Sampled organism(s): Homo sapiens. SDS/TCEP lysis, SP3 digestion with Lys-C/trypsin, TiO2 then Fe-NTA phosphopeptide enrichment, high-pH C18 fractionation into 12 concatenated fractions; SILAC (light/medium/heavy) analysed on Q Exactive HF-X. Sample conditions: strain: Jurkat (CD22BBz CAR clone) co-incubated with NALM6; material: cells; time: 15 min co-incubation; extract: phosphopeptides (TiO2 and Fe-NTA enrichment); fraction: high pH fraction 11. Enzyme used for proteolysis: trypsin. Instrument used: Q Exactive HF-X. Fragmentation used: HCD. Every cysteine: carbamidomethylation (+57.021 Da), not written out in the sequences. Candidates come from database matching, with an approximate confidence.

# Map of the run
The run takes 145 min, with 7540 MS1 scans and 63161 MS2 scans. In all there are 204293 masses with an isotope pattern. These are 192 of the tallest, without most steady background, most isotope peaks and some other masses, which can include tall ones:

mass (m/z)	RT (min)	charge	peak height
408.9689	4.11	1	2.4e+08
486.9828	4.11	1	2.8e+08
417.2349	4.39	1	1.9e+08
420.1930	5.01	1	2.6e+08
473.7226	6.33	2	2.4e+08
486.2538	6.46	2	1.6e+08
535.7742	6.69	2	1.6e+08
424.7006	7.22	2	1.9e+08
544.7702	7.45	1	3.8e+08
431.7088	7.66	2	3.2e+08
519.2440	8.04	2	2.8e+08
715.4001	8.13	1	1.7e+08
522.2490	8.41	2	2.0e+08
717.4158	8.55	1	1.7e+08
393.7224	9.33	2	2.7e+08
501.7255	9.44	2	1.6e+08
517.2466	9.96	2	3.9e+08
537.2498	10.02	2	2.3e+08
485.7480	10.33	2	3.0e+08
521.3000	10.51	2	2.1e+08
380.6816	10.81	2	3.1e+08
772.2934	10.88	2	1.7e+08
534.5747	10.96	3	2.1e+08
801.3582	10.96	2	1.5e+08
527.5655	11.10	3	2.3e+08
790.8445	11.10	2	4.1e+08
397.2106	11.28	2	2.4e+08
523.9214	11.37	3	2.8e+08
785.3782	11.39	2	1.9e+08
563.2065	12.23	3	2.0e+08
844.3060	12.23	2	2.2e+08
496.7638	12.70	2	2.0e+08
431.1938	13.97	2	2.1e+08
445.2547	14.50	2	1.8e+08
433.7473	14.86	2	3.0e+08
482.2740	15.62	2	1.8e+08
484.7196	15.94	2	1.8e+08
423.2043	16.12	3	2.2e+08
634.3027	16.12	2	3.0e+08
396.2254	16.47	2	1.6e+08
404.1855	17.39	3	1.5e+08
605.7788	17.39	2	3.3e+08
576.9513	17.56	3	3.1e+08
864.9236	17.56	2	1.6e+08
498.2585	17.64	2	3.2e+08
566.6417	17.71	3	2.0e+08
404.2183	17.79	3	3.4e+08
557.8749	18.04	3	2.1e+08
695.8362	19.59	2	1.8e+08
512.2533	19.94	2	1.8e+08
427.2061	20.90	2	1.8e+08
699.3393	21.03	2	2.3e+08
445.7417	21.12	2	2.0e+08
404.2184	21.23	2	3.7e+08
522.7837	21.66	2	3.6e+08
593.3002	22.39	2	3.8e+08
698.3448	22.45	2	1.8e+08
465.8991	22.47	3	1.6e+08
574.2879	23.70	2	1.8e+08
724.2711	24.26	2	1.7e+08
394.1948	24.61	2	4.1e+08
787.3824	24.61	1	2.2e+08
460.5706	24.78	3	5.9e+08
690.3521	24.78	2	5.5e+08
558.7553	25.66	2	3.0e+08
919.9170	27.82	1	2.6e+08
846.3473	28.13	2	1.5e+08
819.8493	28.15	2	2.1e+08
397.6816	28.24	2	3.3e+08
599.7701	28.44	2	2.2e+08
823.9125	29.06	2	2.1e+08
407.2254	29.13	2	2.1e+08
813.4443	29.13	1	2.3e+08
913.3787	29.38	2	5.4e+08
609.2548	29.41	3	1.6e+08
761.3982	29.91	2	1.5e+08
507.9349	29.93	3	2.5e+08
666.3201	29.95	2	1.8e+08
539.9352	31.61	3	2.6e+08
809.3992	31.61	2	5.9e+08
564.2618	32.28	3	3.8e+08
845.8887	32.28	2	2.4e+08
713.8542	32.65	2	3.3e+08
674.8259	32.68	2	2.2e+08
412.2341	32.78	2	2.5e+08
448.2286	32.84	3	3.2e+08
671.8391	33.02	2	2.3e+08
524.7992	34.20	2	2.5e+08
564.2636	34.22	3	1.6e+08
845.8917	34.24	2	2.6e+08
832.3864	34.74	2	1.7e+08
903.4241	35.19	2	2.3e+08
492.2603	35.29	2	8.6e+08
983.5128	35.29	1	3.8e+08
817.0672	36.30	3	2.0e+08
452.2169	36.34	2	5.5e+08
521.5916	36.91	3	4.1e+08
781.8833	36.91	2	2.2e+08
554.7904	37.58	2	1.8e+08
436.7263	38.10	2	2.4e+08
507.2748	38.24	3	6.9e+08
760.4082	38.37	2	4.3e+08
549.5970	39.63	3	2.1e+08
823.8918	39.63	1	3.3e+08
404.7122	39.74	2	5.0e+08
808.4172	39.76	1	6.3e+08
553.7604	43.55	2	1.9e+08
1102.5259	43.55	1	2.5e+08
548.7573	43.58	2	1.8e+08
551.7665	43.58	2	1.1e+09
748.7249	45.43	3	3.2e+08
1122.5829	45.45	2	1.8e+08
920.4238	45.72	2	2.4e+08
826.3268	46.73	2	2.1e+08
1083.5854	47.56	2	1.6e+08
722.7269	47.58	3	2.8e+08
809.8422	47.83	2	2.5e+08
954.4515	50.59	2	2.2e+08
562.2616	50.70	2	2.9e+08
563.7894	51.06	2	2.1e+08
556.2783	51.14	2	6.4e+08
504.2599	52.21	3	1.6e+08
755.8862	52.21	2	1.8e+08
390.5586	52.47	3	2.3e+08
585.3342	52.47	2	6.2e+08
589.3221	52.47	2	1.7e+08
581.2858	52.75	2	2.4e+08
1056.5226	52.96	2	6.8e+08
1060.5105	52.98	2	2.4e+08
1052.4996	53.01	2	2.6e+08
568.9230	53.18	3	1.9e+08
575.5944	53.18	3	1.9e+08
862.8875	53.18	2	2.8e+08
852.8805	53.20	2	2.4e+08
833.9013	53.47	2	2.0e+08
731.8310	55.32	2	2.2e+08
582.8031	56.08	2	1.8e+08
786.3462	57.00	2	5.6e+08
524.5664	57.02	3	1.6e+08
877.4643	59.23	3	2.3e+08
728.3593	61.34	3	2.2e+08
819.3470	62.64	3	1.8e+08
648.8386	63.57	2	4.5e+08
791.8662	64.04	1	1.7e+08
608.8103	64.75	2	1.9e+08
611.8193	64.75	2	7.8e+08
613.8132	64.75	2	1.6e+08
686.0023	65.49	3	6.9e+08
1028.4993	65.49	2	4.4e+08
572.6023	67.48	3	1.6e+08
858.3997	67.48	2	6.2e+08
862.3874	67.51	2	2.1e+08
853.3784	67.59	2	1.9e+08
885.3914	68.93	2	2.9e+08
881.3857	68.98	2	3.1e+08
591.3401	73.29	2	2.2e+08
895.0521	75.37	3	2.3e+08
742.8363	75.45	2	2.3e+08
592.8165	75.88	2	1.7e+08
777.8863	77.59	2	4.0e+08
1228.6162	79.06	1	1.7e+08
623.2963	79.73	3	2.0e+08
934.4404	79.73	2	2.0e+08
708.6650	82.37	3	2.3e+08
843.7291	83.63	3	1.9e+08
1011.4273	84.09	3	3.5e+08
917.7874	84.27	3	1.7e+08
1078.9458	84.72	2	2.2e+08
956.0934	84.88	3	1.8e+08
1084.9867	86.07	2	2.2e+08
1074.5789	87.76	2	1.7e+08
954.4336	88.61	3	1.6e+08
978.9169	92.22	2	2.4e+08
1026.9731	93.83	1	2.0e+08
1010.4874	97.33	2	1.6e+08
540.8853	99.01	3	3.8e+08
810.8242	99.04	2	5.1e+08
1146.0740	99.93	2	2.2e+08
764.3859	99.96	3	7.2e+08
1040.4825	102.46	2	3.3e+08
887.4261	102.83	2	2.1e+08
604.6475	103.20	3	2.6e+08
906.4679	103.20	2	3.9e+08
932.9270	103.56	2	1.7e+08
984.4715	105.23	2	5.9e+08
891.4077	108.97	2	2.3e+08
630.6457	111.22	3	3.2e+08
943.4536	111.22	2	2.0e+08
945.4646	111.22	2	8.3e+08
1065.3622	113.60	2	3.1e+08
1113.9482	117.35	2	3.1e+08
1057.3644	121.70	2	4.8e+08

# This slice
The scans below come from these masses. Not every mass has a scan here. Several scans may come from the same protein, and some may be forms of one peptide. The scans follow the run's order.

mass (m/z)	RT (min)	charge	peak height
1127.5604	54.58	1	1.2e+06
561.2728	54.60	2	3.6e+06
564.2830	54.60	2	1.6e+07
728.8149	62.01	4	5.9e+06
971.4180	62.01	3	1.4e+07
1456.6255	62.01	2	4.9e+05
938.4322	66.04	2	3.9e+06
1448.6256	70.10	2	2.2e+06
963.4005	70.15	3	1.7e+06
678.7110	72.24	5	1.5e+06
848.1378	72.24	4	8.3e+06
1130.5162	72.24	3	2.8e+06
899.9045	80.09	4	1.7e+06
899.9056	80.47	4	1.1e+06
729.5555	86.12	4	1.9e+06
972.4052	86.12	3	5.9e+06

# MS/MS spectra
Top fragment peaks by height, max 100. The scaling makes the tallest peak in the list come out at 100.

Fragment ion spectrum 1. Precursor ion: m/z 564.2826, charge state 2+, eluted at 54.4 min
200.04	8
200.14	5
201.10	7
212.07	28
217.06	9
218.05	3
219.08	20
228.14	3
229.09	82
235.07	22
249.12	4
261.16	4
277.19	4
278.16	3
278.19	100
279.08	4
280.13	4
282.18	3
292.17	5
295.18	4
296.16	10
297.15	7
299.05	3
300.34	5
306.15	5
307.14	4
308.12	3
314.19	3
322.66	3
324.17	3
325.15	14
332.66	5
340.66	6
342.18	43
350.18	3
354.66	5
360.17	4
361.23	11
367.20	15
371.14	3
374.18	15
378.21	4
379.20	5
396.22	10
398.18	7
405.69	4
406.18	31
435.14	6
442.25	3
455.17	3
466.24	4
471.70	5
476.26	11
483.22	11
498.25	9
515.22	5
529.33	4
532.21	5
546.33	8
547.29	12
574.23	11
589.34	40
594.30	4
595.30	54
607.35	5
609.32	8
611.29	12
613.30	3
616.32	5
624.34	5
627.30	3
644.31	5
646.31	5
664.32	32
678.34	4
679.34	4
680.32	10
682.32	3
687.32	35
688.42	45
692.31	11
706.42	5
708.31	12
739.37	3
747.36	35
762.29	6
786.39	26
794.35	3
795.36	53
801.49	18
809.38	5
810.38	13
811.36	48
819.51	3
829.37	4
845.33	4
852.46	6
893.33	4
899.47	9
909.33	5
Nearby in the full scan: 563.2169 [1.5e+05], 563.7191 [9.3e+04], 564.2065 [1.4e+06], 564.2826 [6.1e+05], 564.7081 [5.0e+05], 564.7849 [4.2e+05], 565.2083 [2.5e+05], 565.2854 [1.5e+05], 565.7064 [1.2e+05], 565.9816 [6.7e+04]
What each peak is: NL-28 internal at 200.14, a2 at 201.10, b2-17 at 212.07, NL internal at 228.14, b2 at 229.09, y2-17 at 261.16, y2 at 278.19, a3 at 314.19, b3-18 at 324.17, b3-17 at 325.15, b3 at 342.18, y3-98 at 361.23, y4-98 at 476.26, y4 at 574.23, y5-98 at 589.34, y5 at 687.32, y6 at 786.39, y7-98 at 801.49, y7 at 899.47
Rank 1: NNLVIDT[Phospho]PR[Label:13C(6)] (0.99)
From: Chromodomain-helicase-DNA-binding protein 7 (CHD7, Q9P2D1) (or a close relative)

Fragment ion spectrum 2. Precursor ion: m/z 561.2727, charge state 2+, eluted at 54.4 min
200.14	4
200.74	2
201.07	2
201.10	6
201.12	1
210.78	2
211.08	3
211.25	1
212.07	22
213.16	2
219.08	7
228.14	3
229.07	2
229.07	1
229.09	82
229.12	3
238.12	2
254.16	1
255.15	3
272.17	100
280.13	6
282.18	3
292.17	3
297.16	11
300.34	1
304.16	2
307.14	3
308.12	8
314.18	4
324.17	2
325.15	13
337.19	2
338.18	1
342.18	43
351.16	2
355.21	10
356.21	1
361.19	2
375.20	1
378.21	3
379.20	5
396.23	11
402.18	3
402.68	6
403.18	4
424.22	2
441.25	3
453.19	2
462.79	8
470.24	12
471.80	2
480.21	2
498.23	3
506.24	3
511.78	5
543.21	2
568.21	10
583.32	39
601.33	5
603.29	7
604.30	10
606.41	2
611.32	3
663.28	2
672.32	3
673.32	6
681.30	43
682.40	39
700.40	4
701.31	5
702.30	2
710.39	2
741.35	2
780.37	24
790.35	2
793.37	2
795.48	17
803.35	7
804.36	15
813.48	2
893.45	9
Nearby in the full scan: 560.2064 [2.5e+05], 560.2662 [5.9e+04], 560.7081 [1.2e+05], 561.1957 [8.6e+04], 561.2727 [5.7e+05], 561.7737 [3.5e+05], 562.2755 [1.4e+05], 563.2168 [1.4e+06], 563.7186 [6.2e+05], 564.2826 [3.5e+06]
Relative to scan 1, the neutral mass is about 6.02 Da lighter. Shared peaks include scan 1's b2 and b3. Moved by the same mass: that scan's y2 to 272.17, y4 to 568.21, y5 to 681.30, y6 to 780.37, y7 to 893.45.
What each peak is: NL-28 internal at 200.14, a2 at 201.10, b2-18 at 211.08, b2-17 at 212.07, LV internal at 213.16, NL internal at 228.14, b2 at 229.09, ID internal at 229.12, y2-18 at 254.16, y2-17 at 255.15, y2 at 272.17, y5-98^2 at 292.17, a3 at 314.18, b3-18 at 324.17, b3-17 at 325.15, b3 at 342.18, y3-98 at 355.21, b4-17 at 424.22, b4 at 441.25, y3 at 453.19, y4-98 at 470.24, y4 at 568.21, y5-98 at 583.32, y5-18 at 663.28, y5 at 681.30, y6 at 780.37, y7-98 at 795.48, y7 at 893.45
Rank 1: NNLVIDT[Phospho]PR (0.99)
From: Chromodomain-helicase-DNA-binding protein 7 (CHD7, Q9P2D1) (or a close relative)

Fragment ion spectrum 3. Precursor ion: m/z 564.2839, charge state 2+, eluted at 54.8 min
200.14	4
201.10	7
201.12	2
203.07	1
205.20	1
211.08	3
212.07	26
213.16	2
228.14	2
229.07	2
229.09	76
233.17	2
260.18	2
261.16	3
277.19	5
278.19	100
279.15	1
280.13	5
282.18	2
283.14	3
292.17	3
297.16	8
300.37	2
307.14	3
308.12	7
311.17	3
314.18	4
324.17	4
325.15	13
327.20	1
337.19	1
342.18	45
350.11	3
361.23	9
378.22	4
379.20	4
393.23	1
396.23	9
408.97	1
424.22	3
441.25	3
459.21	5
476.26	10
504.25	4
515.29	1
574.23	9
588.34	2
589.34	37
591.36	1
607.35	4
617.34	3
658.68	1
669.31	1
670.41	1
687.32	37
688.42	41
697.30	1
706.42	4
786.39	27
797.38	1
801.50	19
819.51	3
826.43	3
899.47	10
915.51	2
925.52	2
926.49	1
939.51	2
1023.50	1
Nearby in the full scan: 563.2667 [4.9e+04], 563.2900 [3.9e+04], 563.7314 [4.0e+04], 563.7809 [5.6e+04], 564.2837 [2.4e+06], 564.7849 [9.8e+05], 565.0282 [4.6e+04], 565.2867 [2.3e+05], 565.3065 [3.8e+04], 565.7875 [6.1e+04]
Same precursor as scan 1 and at about the same time. The peaks in common include scan 1's b2, b3, y2, y4, y5, y6 and y7.
What each peak is: NL-28 internal at 200.14, a2 at 201.10, b2-18 at 211.08, b2-17 at 212.07, LV internal at 213.16, NL internal at 228.14, b2 at 229.09, y2-18 at 260.18, y2-17 at 261.16, y2 at 278.19, a3 at 314.18, b3-18 at 324.17, b3-17 at 325.15, NLV internal at 327.20, b3 at 342.18, y3-98 at 361.23, b4-17 at 424.22, b4 at 441.25, y4-98 at 476.26, y4 at 574.23, y5-98 at 589.34, y5-18 at 669.31, y5 at 687.32, y6-98 at 688.42, y6 at 786.39, y7-98 at 801.50, y7 at 899.47
Rank 1: NNLVIDT[Phospho]PR[Label:13C(6)] (0.99)
From: Chromodomain-helicase-DNA-binding protein 7 (CHD7, Q9P2D1) (or a close relative)

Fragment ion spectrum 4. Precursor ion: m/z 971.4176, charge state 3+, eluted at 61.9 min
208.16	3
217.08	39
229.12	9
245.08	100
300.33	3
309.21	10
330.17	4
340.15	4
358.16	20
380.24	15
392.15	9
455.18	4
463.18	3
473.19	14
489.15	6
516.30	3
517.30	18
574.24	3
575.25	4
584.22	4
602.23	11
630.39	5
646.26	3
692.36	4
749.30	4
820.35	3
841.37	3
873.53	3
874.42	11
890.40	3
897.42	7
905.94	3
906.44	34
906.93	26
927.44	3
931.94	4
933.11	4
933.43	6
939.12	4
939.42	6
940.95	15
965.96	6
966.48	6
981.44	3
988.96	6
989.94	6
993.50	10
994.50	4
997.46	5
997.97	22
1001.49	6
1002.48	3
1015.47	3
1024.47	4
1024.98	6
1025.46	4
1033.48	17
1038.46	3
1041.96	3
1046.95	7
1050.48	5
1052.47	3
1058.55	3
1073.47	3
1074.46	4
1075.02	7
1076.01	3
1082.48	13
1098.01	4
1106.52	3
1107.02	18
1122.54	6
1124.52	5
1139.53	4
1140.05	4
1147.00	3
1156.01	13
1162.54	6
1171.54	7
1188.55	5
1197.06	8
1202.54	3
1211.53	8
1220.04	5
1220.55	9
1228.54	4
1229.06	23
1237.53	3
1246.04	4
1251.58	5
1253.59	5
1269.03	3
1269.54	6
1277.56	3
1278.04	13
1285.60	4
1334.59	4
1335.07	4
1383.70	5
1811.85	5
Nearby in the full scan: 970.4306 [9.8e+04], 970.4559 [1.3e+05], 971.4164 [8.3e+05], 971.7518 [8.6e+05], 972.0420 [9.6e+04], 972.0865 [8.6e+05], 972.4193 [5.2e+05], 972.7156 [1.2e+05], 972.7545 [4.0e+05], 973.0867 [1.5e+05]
What each peak is: y2 at 208.16, a2 at 217.08, ID internal at 229.12, b2 at 245.08, y3 at 309.21, a3 at 330.17, b3-18 at 340.15, b3 at 358.16, y4 at 380.24, DEF internal at 392.15, b4-18 at 455.18, DEFA internal at 463.18, b4 at 473.19, y5 at 517.30, a5 at 574.24, b5-18 at 584.22, b5 at 602.23, y6 at 630.39, y12^2 at 692.36, b6 at 749.30, b7 at 820.35, y16-18^2 at 897.42, y16^2 at 906.44, y17-98^2 at 940.95, y17^2 at 989.94, y9 at 993.50, y18-98^2 at 997.97, y19-98^2 at 1033.48, y18-17^2 at 1038.46, y18^2 at 1046.95, y19-64^2 at 1050.48, y19-18^2 at 1073.47, y19^2 at 1082.48, y20-98^2 at 1107.02, y10 at 1122.54, y20-18^2 at 1147.00, y20^2 at 1156.01, y21-98^2 at 1171.54, y21-18^2 at 1211.53, y22-98^2 at 1229.06, y22-64^2 at 1246.04, y11 at 1251.58, y22-18^2 at 1269.03, y22-17^2 at 1269.54, y22^2 at 1278.04, y23-98^2 at 1285.60, y23^2 at 1334.59, y12 at 1383.70, y16 at 1811.85
Rank 1: DEIDEFANS[Phospho]PSEDK[Label:2H(4)]EESM[Oxidation]EIHATGK[Label:2H(4)] (0.99)
From: Chromodomain-helicase-DNA-binding protein 7 (CHD7, Q9P2D1)

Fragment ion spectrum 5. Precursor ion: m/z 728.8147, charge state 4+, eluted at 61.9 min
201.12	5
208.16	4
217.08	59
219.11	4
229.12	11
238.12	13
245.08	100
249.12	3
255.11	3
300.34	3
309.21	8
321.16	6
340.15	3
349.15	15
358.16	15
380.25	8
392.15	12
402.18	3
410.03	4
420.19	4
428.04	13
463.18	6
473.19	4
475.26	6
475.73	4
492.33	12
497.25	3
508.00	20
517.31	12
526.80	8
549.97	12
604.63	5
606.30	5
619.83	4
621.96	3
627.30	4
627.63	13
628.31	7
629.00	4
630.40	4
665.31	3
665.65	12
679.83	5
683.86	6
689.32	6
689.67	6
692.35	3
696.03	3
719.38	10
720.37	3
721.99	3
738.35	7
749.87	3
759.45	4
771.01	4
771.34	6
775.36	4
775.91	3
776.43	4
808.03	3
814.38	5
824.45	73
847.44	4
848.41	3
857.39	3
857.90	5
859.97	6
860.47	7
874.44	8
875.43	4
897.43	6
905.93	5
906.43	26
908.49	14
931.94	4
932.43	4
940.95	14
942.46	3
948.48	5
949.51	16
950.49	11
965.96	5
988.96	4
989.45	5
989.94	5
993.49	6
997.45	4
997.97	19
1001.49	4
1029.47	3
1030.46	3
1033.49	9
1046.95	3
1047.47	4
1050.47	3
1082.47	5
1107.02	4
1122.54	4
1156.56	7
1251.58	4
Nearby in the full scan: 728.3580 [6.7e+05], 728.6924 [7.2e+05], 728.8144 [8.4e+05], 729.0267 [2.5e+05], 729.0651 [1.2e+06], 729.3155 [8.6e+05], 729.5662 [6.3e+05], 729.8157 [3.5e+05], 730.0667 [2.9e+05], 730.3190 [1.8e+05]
Same neutral mass as scan 4, in a different charge state and at about the same time. The peaks in common include scan 4's y9, y10, y11, y12^2, y16^2, y17^2, y18^2 and y19^2.
What each peak is: ID-28 internal at 201.12, y2 at 208.16, a2 at 217.08, FA internal at 219.11, ID internal at 229.12, b2 at 245.08, y3 at 309.21, b3-18 at 340.15, b3 at 358.16, y4 at 380.25, DEF internal at 392.15, DEFA internal at 463.18, b4 at 473.19, y9^2 at 497.25, y5 at 517.31, y16^3 at 604.63, y12^2 at 692.35, y19^3 at 721.99, y13^2 at 749.87, y20^3 at 771.01, y20^3 iso1 at 771.34, y15^2 at 857.90, y16-64^2 at 874.44, y16-18^2 at 897.43, y16^2 at 906.43, y17-98^2 at 940.95, y17^2 at 989.94, y9 at 993.49, y18-98^2 at 997.97, y19-98^2 at 1033.49, y18^2 at 1046.95, y19^2 at 1082.47, y20-98^2 at 1107.02, y10 at 1122.54, y11 at 1251.58
Rank 1: DEIDEFANS[Phospho]PSEDK[Label:2H(4)]EESM[Oxidation]EIHATGK[Label:2H(4)] (0.98)
From: Chromodomain-helicase-DNA-binding protein 7 (CHD7, Q9P2D1)

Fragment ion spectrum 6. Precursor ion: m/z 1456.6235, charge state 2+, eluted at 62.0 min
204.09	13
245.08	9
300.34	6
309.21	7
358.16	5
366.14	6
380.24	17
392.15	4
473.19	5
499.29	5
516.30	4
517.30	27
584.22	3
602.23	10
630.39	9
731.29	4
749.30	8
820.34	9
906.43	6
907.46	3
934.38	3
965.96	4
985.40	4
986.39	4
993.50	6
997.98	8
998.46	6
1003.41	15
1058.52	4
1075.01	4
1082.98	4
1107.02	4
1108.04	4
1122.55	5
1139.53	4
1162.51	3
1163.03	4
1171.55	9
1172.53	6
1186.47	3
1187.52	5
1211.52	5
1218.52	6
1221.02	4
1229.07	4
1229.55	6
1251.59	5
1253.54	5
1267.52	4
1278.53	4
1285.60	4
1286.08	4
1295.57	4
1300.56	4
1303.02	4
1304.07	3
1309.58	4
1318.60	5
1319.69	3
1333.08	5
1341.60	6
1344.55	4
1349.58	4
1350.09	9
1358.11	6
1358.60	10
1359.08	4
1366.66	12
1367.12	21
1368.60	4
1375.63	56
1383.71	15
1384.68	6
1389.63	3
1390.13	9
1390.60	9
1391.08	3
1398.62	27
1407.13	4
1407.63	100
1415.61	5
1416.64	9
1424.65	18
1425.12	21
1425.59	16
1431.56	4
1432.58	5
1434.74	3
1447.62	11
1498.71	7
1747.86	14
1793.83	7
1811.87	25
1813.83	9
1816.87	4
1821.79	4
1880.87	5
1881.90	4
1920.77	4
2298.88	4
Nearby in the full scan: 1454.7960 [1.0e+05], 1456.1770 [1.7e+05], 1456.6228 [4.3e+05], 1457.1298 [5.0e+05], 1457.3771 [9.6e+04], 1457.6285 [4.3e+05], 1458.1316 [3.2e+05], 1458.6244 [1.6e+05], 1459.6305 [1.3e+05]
Same neutral mass as scan 4, at another charge and at about the same time. The peaks in common include that scan's y5, y6, y9, y10, y11, y12, y16 and y16^2.
What each peak is: b2 at 245.08, y3 at 309.21, b3 at 358.16, y4 at 380.24, DEF internal at 392.15, b4 at 473.19, y5-18 at 499.29, y5 at 517.30, b5-18 at 584.22, b5 at 602.23, y6 at 630.39, b6-18 at 731.29, b6 at 749.30, b7 at 820.34, y16^2 at 906.43, b8 at 934.38, y9 at 993.50, y18-98^2 at 997.98, b9-98 at 1003.41, y20-98^2 at 1107.02, y10 at 1122.55, y21-98^2 at 1171.55, y21-18^2 at 1211.52, y11 at 1251.59, b22-98^2 at 1253.54, y23-98^2 at 1285.60, b23-98^2 at 1304.07, b23-17^2 at 1344.55, y12 at 1383.71, y24-17^2 at 1390.60, p-98^2 at 1407.63, b13-98 at 1431.56, y13-64 at 1434.74, p-18^2 at 1447.62, y16-64 at 1747.86, y16 at 1811.87, y17-98 at 1880.87
Rank 1: DEIDEFANS[Phospho]PSEDK[Label:2H(4)]EESM[Oxidation]EIHATGK[Label:2H(4)] (0.99)
From: Chromodomain-helicase-DNA-binding protein 7 (CHD7, Q9P2D1)

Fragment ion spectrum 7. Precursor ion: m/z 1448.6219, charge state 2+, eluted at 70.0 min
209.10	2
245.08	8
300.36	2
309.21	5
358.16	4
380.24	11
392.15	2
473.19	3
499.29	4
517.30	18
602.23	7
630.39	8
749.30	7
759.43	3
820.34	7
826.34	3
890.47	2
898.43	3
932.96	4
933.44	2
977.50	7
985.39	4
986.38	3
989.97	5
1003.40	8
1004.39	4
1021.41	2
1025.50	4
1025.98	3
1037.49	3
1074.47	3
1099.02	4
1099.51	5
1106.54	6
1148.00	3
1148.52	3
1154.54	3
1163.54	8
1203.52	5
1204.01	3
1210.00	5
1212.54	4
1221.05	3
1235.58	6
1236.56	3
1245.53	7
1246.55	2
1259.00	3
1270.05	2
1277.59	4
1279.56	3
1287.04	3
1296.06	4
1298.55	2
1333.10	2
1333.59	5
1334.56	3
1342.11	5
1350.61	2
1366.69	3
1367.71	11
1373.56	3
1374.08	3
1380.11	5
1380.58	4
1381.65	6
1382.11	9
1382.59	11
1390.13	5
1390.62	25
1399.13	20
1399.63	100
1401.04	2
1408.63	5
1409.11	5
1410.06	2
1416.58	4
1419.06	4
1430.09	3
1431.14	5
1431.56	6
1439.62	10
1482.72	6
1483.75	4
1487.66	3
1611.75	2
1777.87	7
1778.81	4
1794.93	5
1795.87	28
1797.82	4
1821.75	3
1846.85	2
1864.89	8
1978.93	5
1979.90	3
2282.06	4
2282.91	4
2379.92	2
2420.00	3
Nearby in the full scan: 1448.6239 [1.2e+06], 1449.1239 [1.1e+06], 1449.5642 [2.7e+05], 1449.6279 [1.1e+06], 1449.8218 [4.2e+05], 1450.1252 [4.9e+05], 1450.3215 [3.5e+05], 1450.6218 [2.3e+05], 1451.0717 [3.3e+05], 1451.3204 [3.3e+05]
Relative to scan 5, the neutral mass is about 16.00 Da lighter. Shared peaks include scan 5's b2, b3, b4, y3, y4 and y5. Shifted by that mass, divided by the ion's charge: scan 5's y9 to 977.50, y10 to 1106.54, y11 to 1235.58, y16^2 to 898.43, y19^2 to 1074.47.
What each peak is: HA internal at 209.10, b2 at 245.08, y3 at 309.21, b3 at 358.16, y4 at 380.24, DEF internal at 392.15, b4 at 473.19, y5-18 at 499.29, y5 at 517.30, b5 at 602.23, y6 at 630.39, b6 at 749.30, y7 at 759.43, b7 at 820.34, y8 at 890.47, y16^2 at 898.43, y17-98^2 at 932.96, y9 at 977.50, y18-98^2 at 989.97, b9-98 at 1003.40, y19-98^2 at 1025.50, y19^2 at 1074.47, y20-98^2 at 1099.02, y10 at 1106.54, y20^2 at 1148.00, y21-98^2 at 1163.54, y21-18^2 at 1203.52, y21-17^2 at 1204.01, b21-98^2 at 1210.00, y21^2 at 1212.54, y22-98^2 at 1221.05, y11 at 1235.58, b22-98^2 at 1245.53, b21^2 at 1259.00, y22^2 at 1270.05, y23-98^2 at 1277.59, b23-98^2 at 1296.06, y24-98^2 at 1342.11, y12 at 1367.71, b24^2 at 1373.56, y24-18^2 at 1382.11, y24-17^2 at 1382.59, p-98^2 at 1399.63, b13-98 at 1431.56, p-18^2 at 1439.62, y13 at 1482.72, y14 at 1611.75, y16-18 at 1777.87, y16-17 at 1778.81, y16 at 1795.87, b16-98 at 1821.75, y17-98 at 1864.89, y18-98 at 1978.93, b20 at 2379.92
Rank 1: DEIDEFANS[Phospho]PSEDK[Label:2H(4)]EESMEIHATGK[Label:2H(4)] (0.98)
From: Chromodomain-helicase-DNA-binding protein 7 (CHD7, Q9P2D1)

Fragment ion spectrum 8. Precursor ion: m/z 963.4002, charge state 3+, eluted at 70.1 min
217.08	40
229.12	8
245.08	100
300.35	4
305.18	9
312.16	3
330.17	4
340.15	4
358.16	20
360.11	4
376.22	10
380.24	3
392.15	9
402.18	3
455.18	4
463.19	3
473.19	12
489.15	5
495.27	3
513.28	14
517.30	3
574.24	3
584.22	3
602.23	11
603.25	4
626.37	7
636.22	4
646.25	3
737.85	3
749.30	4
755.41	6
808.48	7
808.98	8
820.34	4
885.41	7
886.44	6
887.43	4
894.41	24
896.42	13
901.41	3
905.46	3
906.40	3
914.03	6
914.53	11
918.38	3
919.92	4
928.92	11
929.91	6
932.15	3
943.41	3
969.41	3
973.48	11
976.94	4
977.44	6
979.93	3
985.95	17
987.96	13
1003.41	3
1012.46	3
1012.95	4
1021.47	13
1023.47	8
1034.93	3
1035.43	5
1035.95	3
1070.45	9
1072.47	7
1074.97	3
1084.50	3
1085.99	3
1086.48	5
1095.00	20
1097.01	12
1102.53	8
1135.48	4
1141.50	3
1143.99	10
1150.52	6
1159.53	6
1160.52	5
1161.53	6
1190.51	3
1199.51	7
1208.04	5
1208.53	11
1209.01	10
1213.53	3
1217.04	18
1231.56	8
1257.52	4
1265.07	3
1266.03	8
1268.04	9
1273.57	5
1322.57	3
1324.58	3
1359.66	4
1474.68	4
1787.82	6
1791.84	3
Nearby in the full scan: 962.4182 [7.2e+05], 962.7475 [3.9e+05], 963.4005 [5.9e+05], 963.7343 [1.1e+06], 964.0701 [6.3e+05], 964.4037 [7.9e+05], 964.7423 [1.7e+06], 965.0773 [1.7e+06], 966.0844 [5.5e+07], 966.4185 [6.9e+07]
Relative to scan 7, the neutral mass is about 8.05 Da lighter. Shared peaks include scan 7's b2, b3, b4, b5, b6 and b7. Moved by the same mass, divided by the ion's charge: scan 7's y12 to 1359.66, y13 to 1474.68, y16 to 1787.82, y16^2 to 894.41, y19^2 to 1070.45.
What each peak is: a2 at 217.08, ID internal at 229.12, b2 at 245.08, y3 at 305.18, a3 at 330.17, b3-18 at 340.15, b3 at 358.16, y4 at 376.22, DEF internal at 392.15, b4-18 at 455.18, DEFA internal at 463.19, b4 at 473.19, y5-18 at 495.27, y5 at 513.28, a5 at 574.24, b5-18 at 584.22, b5 at 602.23, y6 at 626.37, y13^2 at 737.85, b6 at 749.30, y7 at 755.41, b7 at 820.34, y16-18^2 at 885.41, y8 at 886.44, y16^2 at 894.41, y17-98^2 at 928.92, y17-17^2 at 969.41, y9 at 973.48, y18-98^2 at 985.95, b9-98 at 1003.41, y19-98^2 at 1021.47, y18^2 at 1034.93, y18^2 iso1 at 1035.43, y19^2 at 1070.45, y10-18 at 1084.50, y20-98^2 at 1095.00, y10 at 1102.53, y20-17^2 at 1135.48, y20^2 at 1143.99, y21-98^2 at 1159.53, y21-18^2 at 1199.51, y21^2 at 1208.53, y22-98^2 at 1217.04, y11 at 1231.56, y22-17^2 at 1257.52, y22^2 at 1266.03, y23-98^2 at 1273.57, y23^2 at 1322.57, y12 at 1359.66, y13 at 1474.68, y16 at 1787.82
Rank 1: DEIDEFANS[Phospho]PSEDKEESMEIHATGK (0.99)
From: Chromodomain-helicase-DNA-binding protein 7 (CHD7, Q9P2D1)

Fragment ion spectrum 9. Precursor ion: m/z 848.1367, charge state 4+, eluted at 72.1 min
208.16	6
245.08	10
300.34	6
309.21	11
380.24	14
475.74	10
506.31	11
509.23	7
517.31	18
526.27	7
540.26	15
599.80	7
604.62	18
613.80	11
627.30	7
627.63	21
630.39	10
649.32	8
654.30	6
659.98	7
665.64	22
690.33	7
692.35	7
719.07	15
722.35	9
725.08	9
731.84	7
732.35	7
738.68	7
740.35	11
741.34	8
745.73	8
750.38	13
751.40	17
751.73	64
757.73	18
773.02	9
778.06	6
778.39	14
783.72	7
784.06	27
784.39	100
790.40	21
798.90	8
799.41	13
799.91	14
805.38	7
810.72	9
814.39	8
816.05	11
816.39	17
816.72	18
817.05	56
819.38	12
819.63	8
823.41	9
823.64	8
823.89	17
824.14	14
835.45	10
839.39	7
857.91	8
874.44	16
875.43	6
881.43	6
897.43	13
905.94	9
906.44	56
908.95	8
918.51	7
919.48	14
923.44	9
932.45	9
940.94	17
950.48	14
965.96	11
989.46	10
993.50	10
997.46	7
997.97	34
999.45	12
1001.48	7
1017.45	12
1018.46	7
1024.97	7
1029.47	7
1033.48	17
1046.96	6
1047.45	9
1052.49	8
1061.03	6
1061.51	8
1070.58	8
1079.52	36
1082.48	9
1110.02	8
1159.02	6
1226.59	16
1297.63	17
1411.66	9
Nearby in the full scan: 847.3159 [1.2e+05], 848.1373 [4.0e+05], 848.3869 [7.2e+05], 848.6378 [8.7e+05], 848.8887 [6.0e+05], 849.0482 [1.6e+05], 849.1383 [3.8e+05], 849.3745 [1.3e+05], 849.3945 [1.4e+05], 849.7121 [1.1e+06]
Compared with scan 6, the neutral mass is about 477.29 Da heavier. Shared peaks include that scan's y3, y4, y5, y6, y9 and y16^2. Moved by the same mass: that scan's b3 to 835.45 (b7 here), b4 to 950.48 (b8 here), b5 to 1079.52 (b9 here), b6 to 1226.59 (b10 here), b7 to 1297.63 (b11 here).
What each peak is: y2 at 208.16, y3 at 309.21, y4 at 380.24, b8^2 at 475.74, y5 at 517.31, b9^2 at 540.26, y16^3 at 604.62, b10^2 at 613.80, y6 at 630.39, b11^2 at 649.32, y12^2 at 692.35, y14-18^2 at 805.38, y14^2 at 814.39, p-98^4 at 823.64, p-98^4 iso1 at 823.89, p-98^4 iso2 at 824.14, b7 at 835.45, y15^2 at 857.91, y16-18^2 at 897.43, y16^2 at 906.44, y17-98^2 at 940.94, b8 at 950.48, y9 at 993.50, y18-98^2 at 997.97, y19-98^2 at 1033.48, y18^2 at 1046.96, b9-18 at 1061.51, b9 at 1079.52, y19^2 at 1082.48, b10 at 1226.59, b11 at 1297.63, b12 at 1411.66
Rank 1: TPFK[Label:2H(4)]DEIDEFANS[Phospho]PSEDK[Label:2H(4)]EESM[Oxidation]EIHATGK[Label:2H(4)] (0.95)
From: Chromodomain-helicase-DNA-binding protein 7 (CHD7, Q9P2D1)

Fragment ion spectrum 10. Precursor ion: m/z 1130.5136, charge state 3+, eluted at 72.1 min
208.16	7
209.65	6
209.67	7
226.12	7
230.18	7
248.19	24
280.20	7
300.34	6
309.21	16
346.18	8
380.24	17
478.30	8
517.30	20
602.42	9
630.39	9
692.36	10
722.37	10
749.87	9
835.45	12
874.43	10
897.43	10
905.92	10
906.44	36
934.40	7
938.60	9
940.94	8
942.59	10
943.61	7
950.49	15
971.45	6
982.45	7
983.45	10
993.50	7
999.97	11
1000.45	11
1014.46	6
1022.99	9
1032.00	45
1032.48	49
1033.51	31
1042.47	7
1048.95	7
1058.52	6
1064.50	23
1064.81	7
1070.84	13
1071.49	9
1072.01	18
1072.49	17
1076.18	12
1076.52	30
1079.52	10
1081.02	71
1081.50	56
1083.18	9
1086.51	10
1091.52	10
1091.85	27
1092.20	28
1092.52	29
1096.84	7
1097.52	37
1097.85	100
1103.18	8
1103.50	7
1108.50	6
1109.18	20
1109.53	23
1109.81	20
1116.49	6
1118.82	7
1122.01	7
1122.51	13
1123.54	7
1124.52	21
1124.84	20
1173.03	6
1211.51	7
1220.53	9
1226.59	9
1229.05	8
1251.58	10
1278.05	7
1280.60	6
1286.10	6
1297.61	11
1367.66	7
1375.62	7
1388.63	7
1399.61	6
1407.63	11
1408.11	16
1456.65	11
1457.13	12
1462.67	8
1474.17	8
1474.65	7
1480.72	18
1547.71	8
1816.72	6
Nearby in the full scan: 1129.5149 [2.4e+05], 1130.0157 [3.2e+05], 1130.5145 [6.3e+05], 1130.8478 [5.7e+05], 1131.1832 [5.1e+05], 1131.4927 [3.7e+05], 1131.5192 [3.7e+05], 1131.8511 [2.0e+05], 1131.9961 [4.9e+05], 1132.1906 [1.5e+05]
Same neutral mass as scan 9, at another charge and at about the same time. Shared peaks include that scan's y2, y3, y4, y5, y6, y9, y12^2 and y16^2.
What each peak is: y2 at 208.16, y3 at 309.21, b3 at 346.18, y4 at 380.24, b4 at 478.30, y5 at 517.30, y6 at 630.39, y12^2 at 692.36, b6 at 722.37, y13^2 at 749.87, b7 at 835.45, b16-98^2 at 897.43, y16^2 at 906.44, y17-98^2 at 940.94, b8 at 950.49, y9 at 993.50, b9 at 1079.52, y28^3 at 1096.84, p-98^3 at 1097.85, p-64^3 at 1109.18, p-18^3 at 1124.52, p-17^3 at 1124.84, y21-18^2 at 1211.51, y21^2 at 1220.53, b10 at 1226.59, y22-98^2 at 1229.05, y11 at 1251.58, y22^2 at 1278.05, b11-17 at 1280.60, b11 at 1297.61, y25-98^2 at 1407.63
Rank 1: TPFK[Label:2H(4)]DEIDEFANS[Phospho]PSEDK[Label:2H(4)]EESM[Oxidation]EIHATGK[Label:2H(4)] (0.95)
From: Chromodomain-helicase-DNA-binding protein 7 (CHD7, Q9P2D1)

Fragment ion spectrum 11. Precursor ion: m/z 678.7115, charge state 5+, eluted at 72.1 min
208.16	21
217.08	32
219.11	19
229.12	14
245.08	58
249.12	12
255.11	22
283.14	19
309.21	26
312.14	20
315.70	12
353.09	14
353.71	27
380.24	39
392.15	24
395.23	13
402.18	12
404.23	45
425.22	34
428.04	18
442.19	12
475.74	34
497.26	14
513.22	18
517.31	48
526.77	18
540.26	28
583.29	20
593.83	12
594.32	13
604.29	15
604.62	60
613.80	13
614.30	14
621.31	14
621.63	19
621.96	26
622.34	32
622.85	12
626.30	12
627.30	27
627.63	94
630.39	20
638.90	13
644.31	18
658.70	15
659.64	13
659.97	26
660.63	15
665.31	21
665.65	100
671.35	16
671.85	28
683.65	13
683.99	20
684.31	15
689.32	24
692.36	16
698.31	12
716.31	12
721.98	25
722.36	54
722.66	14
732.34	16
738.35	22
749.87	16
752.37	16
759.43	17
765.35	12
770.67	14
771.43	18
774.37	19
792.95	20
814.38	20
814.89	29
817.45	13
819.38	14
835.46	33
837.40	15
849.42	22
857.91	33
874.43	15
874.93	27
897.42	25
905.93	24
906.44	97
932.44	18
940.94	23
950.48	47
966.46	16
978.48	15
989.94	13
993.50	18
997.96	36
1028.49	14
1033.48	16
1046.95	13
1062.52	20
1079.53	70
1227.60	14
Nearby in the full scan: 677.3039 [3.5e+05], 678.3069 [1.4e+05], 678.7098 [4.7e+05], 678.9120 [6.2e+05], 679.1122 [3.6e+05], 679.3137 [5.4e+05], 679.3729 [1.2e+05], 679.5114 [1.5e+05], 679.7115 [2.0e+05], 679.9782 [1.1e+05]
The same neutral mass as scan 10, at another charge and at about the same time. Recurring here: that scan's y3, y4, y5, y6, y9, y12^2, y13^2 and y16^2.
What each peak is: y2 at 208.16, y3 at 309.21, y6^2 at 315.70, ANS[Phospho] internal at 353.09, y4 at 380.24, DEF internal at 392.15, FK[Label:2H(4)]D internal at 395.23, b8^2 at 475.74, y9^2 at 497.26, y5 at 517.31, b9^2 at 540.26, y16^3 at 604.62, b10^2 at 613.80, b10^2 iso1 at 614.30, y11^2 at 626.30, y6 at 630.39, y12^2 at 692.36, y18^3 at 698.31, y19^3 at 721.98, b6 at 722.36, y13^2 at 749.87, y7 at 759.43, b7-18 at 817.45, b7 at 835.46, y15^2 at 857.91, y16-64^2 at 874.43, y16-64^2 iso1 at 874.93, b16-98^2 at 897.42, y16^2 at 906.44, y17-98^2 at 940.94, b8 at 950.48, y17^2 at 989.94, y9 at 993.50, y18-98^2 at 997.96, y19-98^2 at 1033.48, y18^2 at 1046.95, b9 at 1079.53
Rank 1: TPFK[Label:2H(4)]DEIDEFANS[Phospho]PSEDK[Label:2H(4)]EESM[Oxidation]EIHATGK[Label:2H(4)] (0.98)
From: Chromodomain-helicase-DNA-binding protein 7 (CHD7, Q9P2D1)

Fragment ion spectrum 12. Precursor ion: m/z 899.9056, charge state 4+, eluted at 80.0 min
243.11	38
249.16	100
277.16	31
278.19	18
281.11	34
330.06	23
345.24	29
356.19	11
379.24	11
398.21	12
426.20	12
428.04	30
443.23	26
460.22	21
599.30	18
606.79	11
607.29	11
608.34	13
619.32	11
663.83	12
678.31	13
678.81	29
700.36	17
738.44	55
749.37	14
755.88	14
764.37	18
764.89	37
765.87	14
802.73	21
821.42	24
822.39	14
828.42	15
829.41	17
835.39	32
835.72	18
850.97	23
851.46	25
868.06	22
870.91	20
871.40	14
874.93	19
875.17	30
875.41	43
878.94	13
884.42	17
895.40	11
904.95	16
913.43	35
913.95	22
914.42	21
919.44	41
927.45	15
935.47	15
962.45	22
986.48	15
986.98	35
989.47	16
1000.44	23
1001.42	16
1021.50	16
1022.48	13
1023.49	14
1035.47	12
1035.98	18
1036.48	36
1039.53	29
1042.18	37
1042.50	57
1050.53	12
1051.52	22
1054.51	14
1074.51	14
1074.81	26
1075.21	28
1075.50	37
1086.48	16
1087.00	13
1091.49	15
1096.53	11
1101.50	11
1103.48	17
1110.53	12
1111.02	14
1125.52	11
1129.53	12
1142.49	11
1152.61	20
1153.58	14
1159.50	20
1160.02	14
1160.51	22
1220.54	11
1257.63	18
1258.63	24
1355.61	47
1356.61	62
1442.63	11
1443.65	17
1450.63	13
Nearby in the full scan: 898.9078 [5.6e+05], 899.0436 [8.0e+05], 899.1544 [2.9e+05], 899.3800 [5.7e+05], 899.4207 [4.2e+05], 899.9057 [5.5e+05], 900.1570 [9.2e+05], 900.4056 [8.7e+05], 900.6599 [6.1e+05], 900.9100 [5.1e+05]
What each peak is: a2 at 249.16, b2 at 277.16, y2 at 278.19, y10^2 at 608.34, y12-98^2 at 700.36, y6 at 738.44, y12^2 at 749.37, y13-98^2 at 764.89, y14-98^2 at 821.42, p-98^4 at 875.41, y15-98^2 at 878.94, p-18^4 at 895.40, y16-98^2 at 962.45, b9-18 at 1021.50, y17-98^2 at 1035.98, y17-98^2 iso1 at 1036.48, b9 at 1039.53, b19-98^2 at 1142.49, b10 at 1152.61
Rank 1: LYSAVK[Label:2H(4)]EDELM[Oxidation]EFS[Phospho]DLES[Phospho]DSEEK[Label:2H(4)]PCAK[Label:2H(4)]PR[Label:13C(6)] (0.85)
From: Chromodomain-helicase-DNA-binding protein 7 (CHD7, Q9P2D1)

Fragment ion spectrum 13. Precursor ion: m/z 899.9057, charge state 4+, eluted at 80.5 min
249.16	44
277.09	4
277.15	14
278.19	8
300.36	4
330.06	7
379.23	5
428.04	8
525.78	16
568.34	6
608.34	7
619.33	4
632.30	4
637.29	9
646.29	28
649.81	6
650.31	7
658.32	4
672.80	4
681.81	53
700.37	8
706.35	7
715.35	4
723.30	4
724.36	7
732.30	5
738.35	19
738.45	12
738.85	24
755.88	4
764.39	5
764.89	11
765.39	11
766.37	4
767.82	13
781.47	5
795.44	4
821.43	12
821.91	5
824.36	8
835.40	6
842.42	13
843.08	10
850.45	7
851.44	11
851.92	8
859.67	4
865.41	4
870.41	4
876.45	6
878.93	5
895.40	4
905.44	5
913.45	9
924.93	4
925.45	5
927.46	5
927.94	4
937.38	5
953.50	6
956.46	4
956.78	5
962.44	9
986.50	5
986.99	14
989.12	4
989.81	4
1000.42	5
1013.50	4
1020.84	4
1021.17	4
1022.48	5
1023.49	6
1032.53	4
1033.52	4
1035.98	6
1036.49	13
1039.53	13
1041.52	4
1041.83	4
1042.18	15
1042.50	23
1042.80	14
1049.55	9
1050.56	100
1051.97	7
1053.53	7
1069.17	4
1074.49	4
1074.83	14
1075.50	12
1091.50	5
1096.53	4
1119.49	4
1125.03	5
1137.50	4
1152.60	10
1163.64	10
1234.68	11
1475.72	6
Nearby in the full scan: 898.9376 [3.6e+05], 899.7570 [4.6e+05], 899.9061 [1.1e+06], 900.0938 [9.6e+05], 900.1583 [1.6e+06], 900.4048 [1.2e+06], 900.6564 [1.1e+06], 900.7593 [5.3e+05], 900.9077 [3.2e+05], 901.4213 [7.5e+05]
The same precursor as scan 12 and at about the same time. Recurring here: scan 12's b2, b9, b10, y2, y6 and y10^2.
What each peak is: a2 at 249.16, b2 at 277.15, y2 at 278.19, y10^2 at 608.34, y12-98^2 at 700.37, y6 at 738.45, y13-98^2 at 764.89, y13-98^2 iso1 at 765.39, y14-98^2 at 821.43, y14^2 at 870.41, y15-98^2 at 878.93, p-18^4 at 895.40, y15^2 at 927.94, y16-98^2 at 962.44, y17-98^2 at 1035.98, b9 at 1039.53, b10 at 1152.60
Rank 1: LYSAVK[Label:2H(4)]EDELM[Oxidation]EFS[Phospho]DLES[Phospho]DSEEK[Label:2H(4)]PCAK[Label:2H(4)]PR[Label:13C(6)] (0.85)
From: Chromodomain-helicase-DNA-binding protein 7 (CHD7, Q9P2D1)

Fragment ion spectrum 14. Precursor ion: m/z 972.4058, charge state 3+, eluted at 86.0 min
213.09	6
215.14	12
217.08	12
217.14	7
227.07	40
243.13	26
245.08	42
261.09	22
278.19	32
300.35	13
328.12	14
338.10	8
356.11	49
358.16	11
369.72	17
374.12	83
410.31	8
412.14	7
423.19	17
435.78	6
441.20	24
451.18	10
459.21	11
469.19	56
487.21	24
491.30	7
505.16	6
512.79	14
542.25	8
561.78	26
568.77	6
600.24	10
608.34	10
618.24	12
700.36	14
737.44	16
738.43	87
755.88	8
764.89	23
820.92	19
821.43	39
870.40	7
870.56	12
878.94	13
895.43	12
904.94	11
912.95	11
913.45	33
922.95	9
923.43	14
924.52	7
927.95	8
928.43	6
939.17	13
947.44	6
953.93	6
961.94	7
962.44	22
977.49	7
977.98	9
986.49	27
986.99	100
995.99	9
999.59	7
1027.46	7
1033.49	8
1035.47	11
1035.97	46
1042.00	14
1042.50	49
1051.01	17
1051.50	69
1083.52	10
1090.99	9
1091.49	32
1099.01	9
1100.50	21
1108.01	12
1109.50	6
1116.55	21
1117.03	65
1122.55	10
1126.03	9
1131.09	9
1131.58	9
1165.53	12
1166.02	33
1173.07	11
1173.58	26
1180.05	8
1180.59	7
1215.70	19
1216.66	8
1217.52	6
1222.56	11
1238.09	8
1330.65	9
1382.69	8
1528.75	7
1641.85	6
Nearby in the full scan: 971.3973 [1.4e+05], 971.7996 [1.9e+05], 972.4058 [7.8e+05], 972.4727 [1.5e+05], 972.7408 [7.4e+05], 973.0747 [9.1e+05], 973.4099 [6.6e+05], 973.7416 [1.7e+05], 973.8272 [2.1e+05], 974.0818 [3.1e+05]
Relative to scan 12, the neutral mass is about 681.40 Da lighter. Shared peaks include that scan's y2, y6 and y10^2.
What each peak is: EL-28 internal at 215.14, a2 at 217.08, b2-18 at 227.07, EL internal at 243.13, b2 at 245.08, ME internal at 261.09, y2 at 278.19, b3-18 at 356.11, DEL internal at 358.16, y6^2 at 369.72, b3 at 374.12, y3 at 410.31, y7^2 at 435.78, a4 at 459.21, b4-18 at 469.19, b4 at 487.21, y8-18^2 at 491.30, b5-18 at 600.24, y10^2 at 608.34, b5 at 618.24, y12-98^2 at 700.36, y6 at 738.43, y13-98^2 at 764.89, y14-98^2 at 821.43, y7 at 870.56, y15-98^2 at 878.94, y16-98^2 at 962.44, y8 at 999.59, y17-98^2 at 1035.97, y18-98^2 at 1100.50, y19-98^2 at 1166.02, y20-98^2 at 1222.56, y13-98 at 1528.75, y14-98 at 1641.85
Rank 1: EDELMEFS[Phospho]DLES[Phospho]DSEEK[Label:2H(4)]PCAK[Label:2H(4)]PR[Label:13C(6)] (0.98)
From: Chromodomain-helicase-DNA-binding protein 7 (CHD7, Q9P2D1)

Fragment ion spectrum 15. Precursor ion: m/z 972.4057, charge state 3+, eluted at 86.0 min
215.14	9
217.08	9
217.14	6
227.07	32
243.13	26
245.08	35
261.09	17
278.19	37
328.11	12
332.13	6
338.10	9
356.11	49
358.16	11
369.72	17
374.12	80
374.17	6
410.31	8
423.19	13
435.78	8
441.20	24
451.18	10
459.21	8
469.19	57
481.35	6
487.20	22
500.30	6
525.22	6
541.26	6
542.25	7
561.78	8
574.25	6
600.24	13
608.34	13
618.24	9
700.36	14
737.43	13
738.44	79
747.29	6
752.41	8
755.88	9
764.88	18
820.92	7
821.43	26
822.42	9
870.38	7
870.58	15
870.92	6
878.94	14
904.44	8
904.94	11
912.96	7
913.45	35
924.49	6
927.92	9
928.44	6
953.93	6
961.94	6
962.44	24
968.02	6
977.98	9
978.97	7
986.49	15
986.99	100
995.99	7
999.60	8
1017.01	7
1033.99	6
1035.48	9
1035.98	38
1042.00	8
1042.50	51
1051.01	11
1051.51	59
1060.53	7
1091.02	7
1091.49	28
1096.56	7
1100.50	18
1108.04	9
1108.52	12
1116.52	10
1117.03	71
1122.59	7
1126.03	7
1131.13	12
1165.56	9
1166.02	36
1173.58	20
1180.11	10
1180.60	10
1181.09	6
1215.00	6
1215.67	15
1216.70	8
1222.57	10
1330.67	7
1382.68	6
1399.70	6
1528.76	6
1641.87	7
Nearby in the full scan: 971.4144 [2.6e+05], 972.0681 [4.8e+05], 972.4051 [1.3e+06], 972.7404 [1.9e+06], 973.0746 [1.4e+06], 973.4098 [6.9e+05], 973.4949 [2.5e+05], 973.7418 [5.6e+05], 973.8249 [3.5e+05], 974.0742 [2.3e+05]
The same precursor as scan 14 and at about the same time. Shared peaks include scan 14's b5, y2, y3, y6, y6^2, y7^2, y8 and y10^2.
What each peak is: EL-28 internal at 215.14, a2 at 217.08, b2-18 at 227.07, EL internal at 243.13, b2 at 245.08, ME internal at 261.09, y2 at 278.19, b3-18 at 356.11, DEL internal at 358.16, y6^2 at 369.72, b3 at 374.12, ELM internal at 374.17, y3 at 410.31, y7^2 at 435.78, a4 at 459.21, b4-18 at 469.19, y4 at 481.35, b4 at 487.20, y8^2 at 500.30, b5-18 at 600.24, y10^2 at 608.34, b5 at 618.24, y12-98^2 at 700.36, y6 at 738.44, b6 at 747.29, y13-98^2 at 764.88, y14-98^2 at 821.43, y15-98^2 at 878.94, y15^2 at 927.92, y16-98^2 at 962.44, y8 at 999.60, y17-98^2 at 1035.98, y18-98^2 at 1100.50, y19-98^2 at 1166.02, y19^2 at 1215.00, y10 at 1215.67, y20-98^2 at 1222.57, y13-98 at 1528.76
Rank 1: EDELMEFS[Phospho]DLES[Phospho]DSEEK[Label:2H(4)]PCAK[Label:2H(4)]PR[Label:13C(6)] (0.99)
From: Chromodomain-helicase-DNA-binding protein 7 (CHD7, Q9P2D1)

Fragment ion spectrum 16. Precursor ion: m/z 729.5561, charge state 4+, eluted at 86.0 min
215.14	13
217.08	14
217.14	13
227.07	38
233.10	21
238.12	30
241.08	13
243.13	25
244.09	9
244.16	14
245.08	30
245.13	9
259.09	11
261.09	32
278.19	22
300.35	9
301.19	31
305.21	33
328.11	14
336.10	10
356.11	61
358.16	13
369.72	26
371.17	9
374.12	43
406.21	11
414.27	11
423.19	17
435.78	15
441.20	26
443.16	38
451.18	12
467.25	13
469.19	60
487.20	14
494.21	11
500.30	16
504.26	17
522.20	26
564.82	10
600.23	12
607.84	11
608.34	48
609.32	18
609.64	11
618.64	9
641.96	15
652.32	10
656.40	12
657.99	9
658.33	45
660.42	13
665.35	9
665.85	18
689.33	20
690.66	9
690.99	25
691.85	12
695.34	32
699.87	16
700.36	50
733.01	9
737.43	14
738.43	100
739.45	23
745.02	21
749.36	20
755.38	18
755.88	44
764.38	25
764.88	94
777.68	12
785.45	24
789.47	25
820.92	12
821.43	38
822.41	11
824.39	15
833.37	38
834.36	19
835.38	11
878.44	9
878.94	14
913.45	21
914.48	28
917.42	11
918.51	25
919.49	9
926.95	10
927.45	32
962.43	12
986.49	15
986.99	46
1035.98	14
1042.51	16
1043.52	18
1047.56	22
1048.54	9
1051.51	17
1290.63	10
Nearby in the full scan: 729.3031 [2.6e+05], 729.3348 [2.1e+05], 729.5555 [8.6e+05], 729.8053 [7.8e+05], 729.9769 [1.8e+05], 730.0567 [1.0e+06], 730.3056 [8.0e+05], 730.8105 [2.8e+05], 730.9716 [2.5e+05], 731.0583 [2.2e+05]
The same neutral mass as scan 15, at another charge and at about the same time. The peaks in common include that scan's b3, b4, y2, y6, y6^2, y7^2, y8^2 and y10^2.
What each peak is: a2 at 217.08, b2-18 at 227.07, b2 at 245.08, y2 at 278.19, b3-18 at 356.11, DEL internal at 358.16, y6^2 at 369.72, b3 at 374.12, y7^2 at 435.78, b4-18 at 469.19, b4 at 487.20, y8^2 at 500.30, y9^2 at 564.82, b5-18 at 600.23, y10^2 at 608.34, y11^2 at 665.85, y12-98^2 at 700.36, y6 at 738.43, y12^2 at 749.36, y13-98^2 at 764.88, y14-98^2 at 821.43, y15-98^2 at 878.94, y16-98^2 at 962.43, y17-98^2 at 1035.98
Rank 1: EDELMEFS[Phospho]DLES[Phospho]DSEEK[Label:2H(4)]PCAK[Label:2H(4)]PR[Label:13C(6)] (0.98)
From: Chromodomain-helicase-DNA-binding protein 7 (CHD7, Q9P2D1)

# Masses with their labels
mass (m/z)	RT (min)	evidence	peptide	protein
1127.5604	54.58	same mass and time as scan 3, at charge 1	NNLVIDT[Phospho]PR[Label:13C(6)]	CHD7 (or a close relative)
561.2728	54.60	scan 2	NNLVIDT[Phospho]PR	CHD7 (or a close relative)
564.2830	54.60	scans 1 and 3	NNLVIDT[Phospho]PR[Label:13C(6)]	CHD7 (or a close relative)
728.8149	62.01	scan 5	DEIDEFANS[Phospho]PSEDK[Label:2H(4)]EESM[Oxidation]EIHATGK[Label:2H(4)]	CHD7
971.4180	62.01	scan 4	DEIDEFANS[Phospho]PSEDK[Label:2H(4)]EESM[Oxidation]EIHATGK[Label:2H(4)]	CHD7
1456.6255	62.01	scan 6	DEIDEFANS[Phospho]PSEDK[Label:2H(4)]EESM[Oxidation]EIHATGK[Label:2H(4)]	CHD7
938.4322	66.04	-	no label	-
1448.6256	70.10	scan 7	DEIDEFANS[Phospho]PSEDK[Label:2H(4)]EESMEIHATGK[Label:2H(4)]	CHD7
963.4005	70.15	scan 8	DEIDEFANS[Phospho]PSEDKEESMEIHATGK	CHD7
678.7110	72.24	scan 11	TPFK[Label:2H(4)]DEIDEFANS[Phospho]PSEDK[Label:2H(4)]EESM[Oxidation]EIHATGK[Label:2H(4)]	CHD7
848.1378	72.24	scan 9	TPFK[Label:2H(4)]DEIDEFANS[Phospho]PSEDK[Label:2H(4)]EESM[Oxidation]EIHATGK[Label:2H(4)]	CHD7
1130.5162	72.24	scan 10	TPFK[Label:2H(4)]DEIDEFANS[Phospho]PSEDK[Label:2H(4)]EESM[Oxidation]EIHATGK[Label:2H(4)]	CHD7
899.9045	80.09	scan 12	LYSAVK[Label:2H(4)]EDELM[Oxidation]EFS[Phospho]DLES[Phospho]DSEEK[Label:2H(4)]PCAK[Label:2H(4)]PR[Label:13C(6)]	CHD7
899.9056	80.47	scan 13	LYSAVK[Label:2H(4)]EDELM[Oxidation]EFS[Phospho]DLES[Phospho]DSEEK[Label:2H(4)]PCAK[Label:2H(4)]PR[Label:13C(6)]	CHD7
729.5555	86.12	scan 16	EDELMEFS[Phospho]DLES[Phospho]DSEEK[Label:2H(4)]PCAK[Label:2H(4)]PR[Label:13C(6)]	CHD7
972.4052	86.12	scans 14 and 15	EDELMEFS[Phospho]DLES[Phospho]DSEEK[Label:2H(4)]PCAK[Label:2H(4)]PR[Label:13C(6)]	CHD7

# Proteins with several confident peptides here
- Scans 1, 2, 3, 4, 5, 6, 7, 8, 9, 10, 11, 12, 13, 14, 15 and 16: 5 peptides of Chromodomain-helicase-DNA-binding protein 7 (CHD7, Q9P2D1). These scans cover residues 1549-1557, 1564-1592 and 1862-1890 of its 2997 residues. 1 of the peptides could also come from a close relative.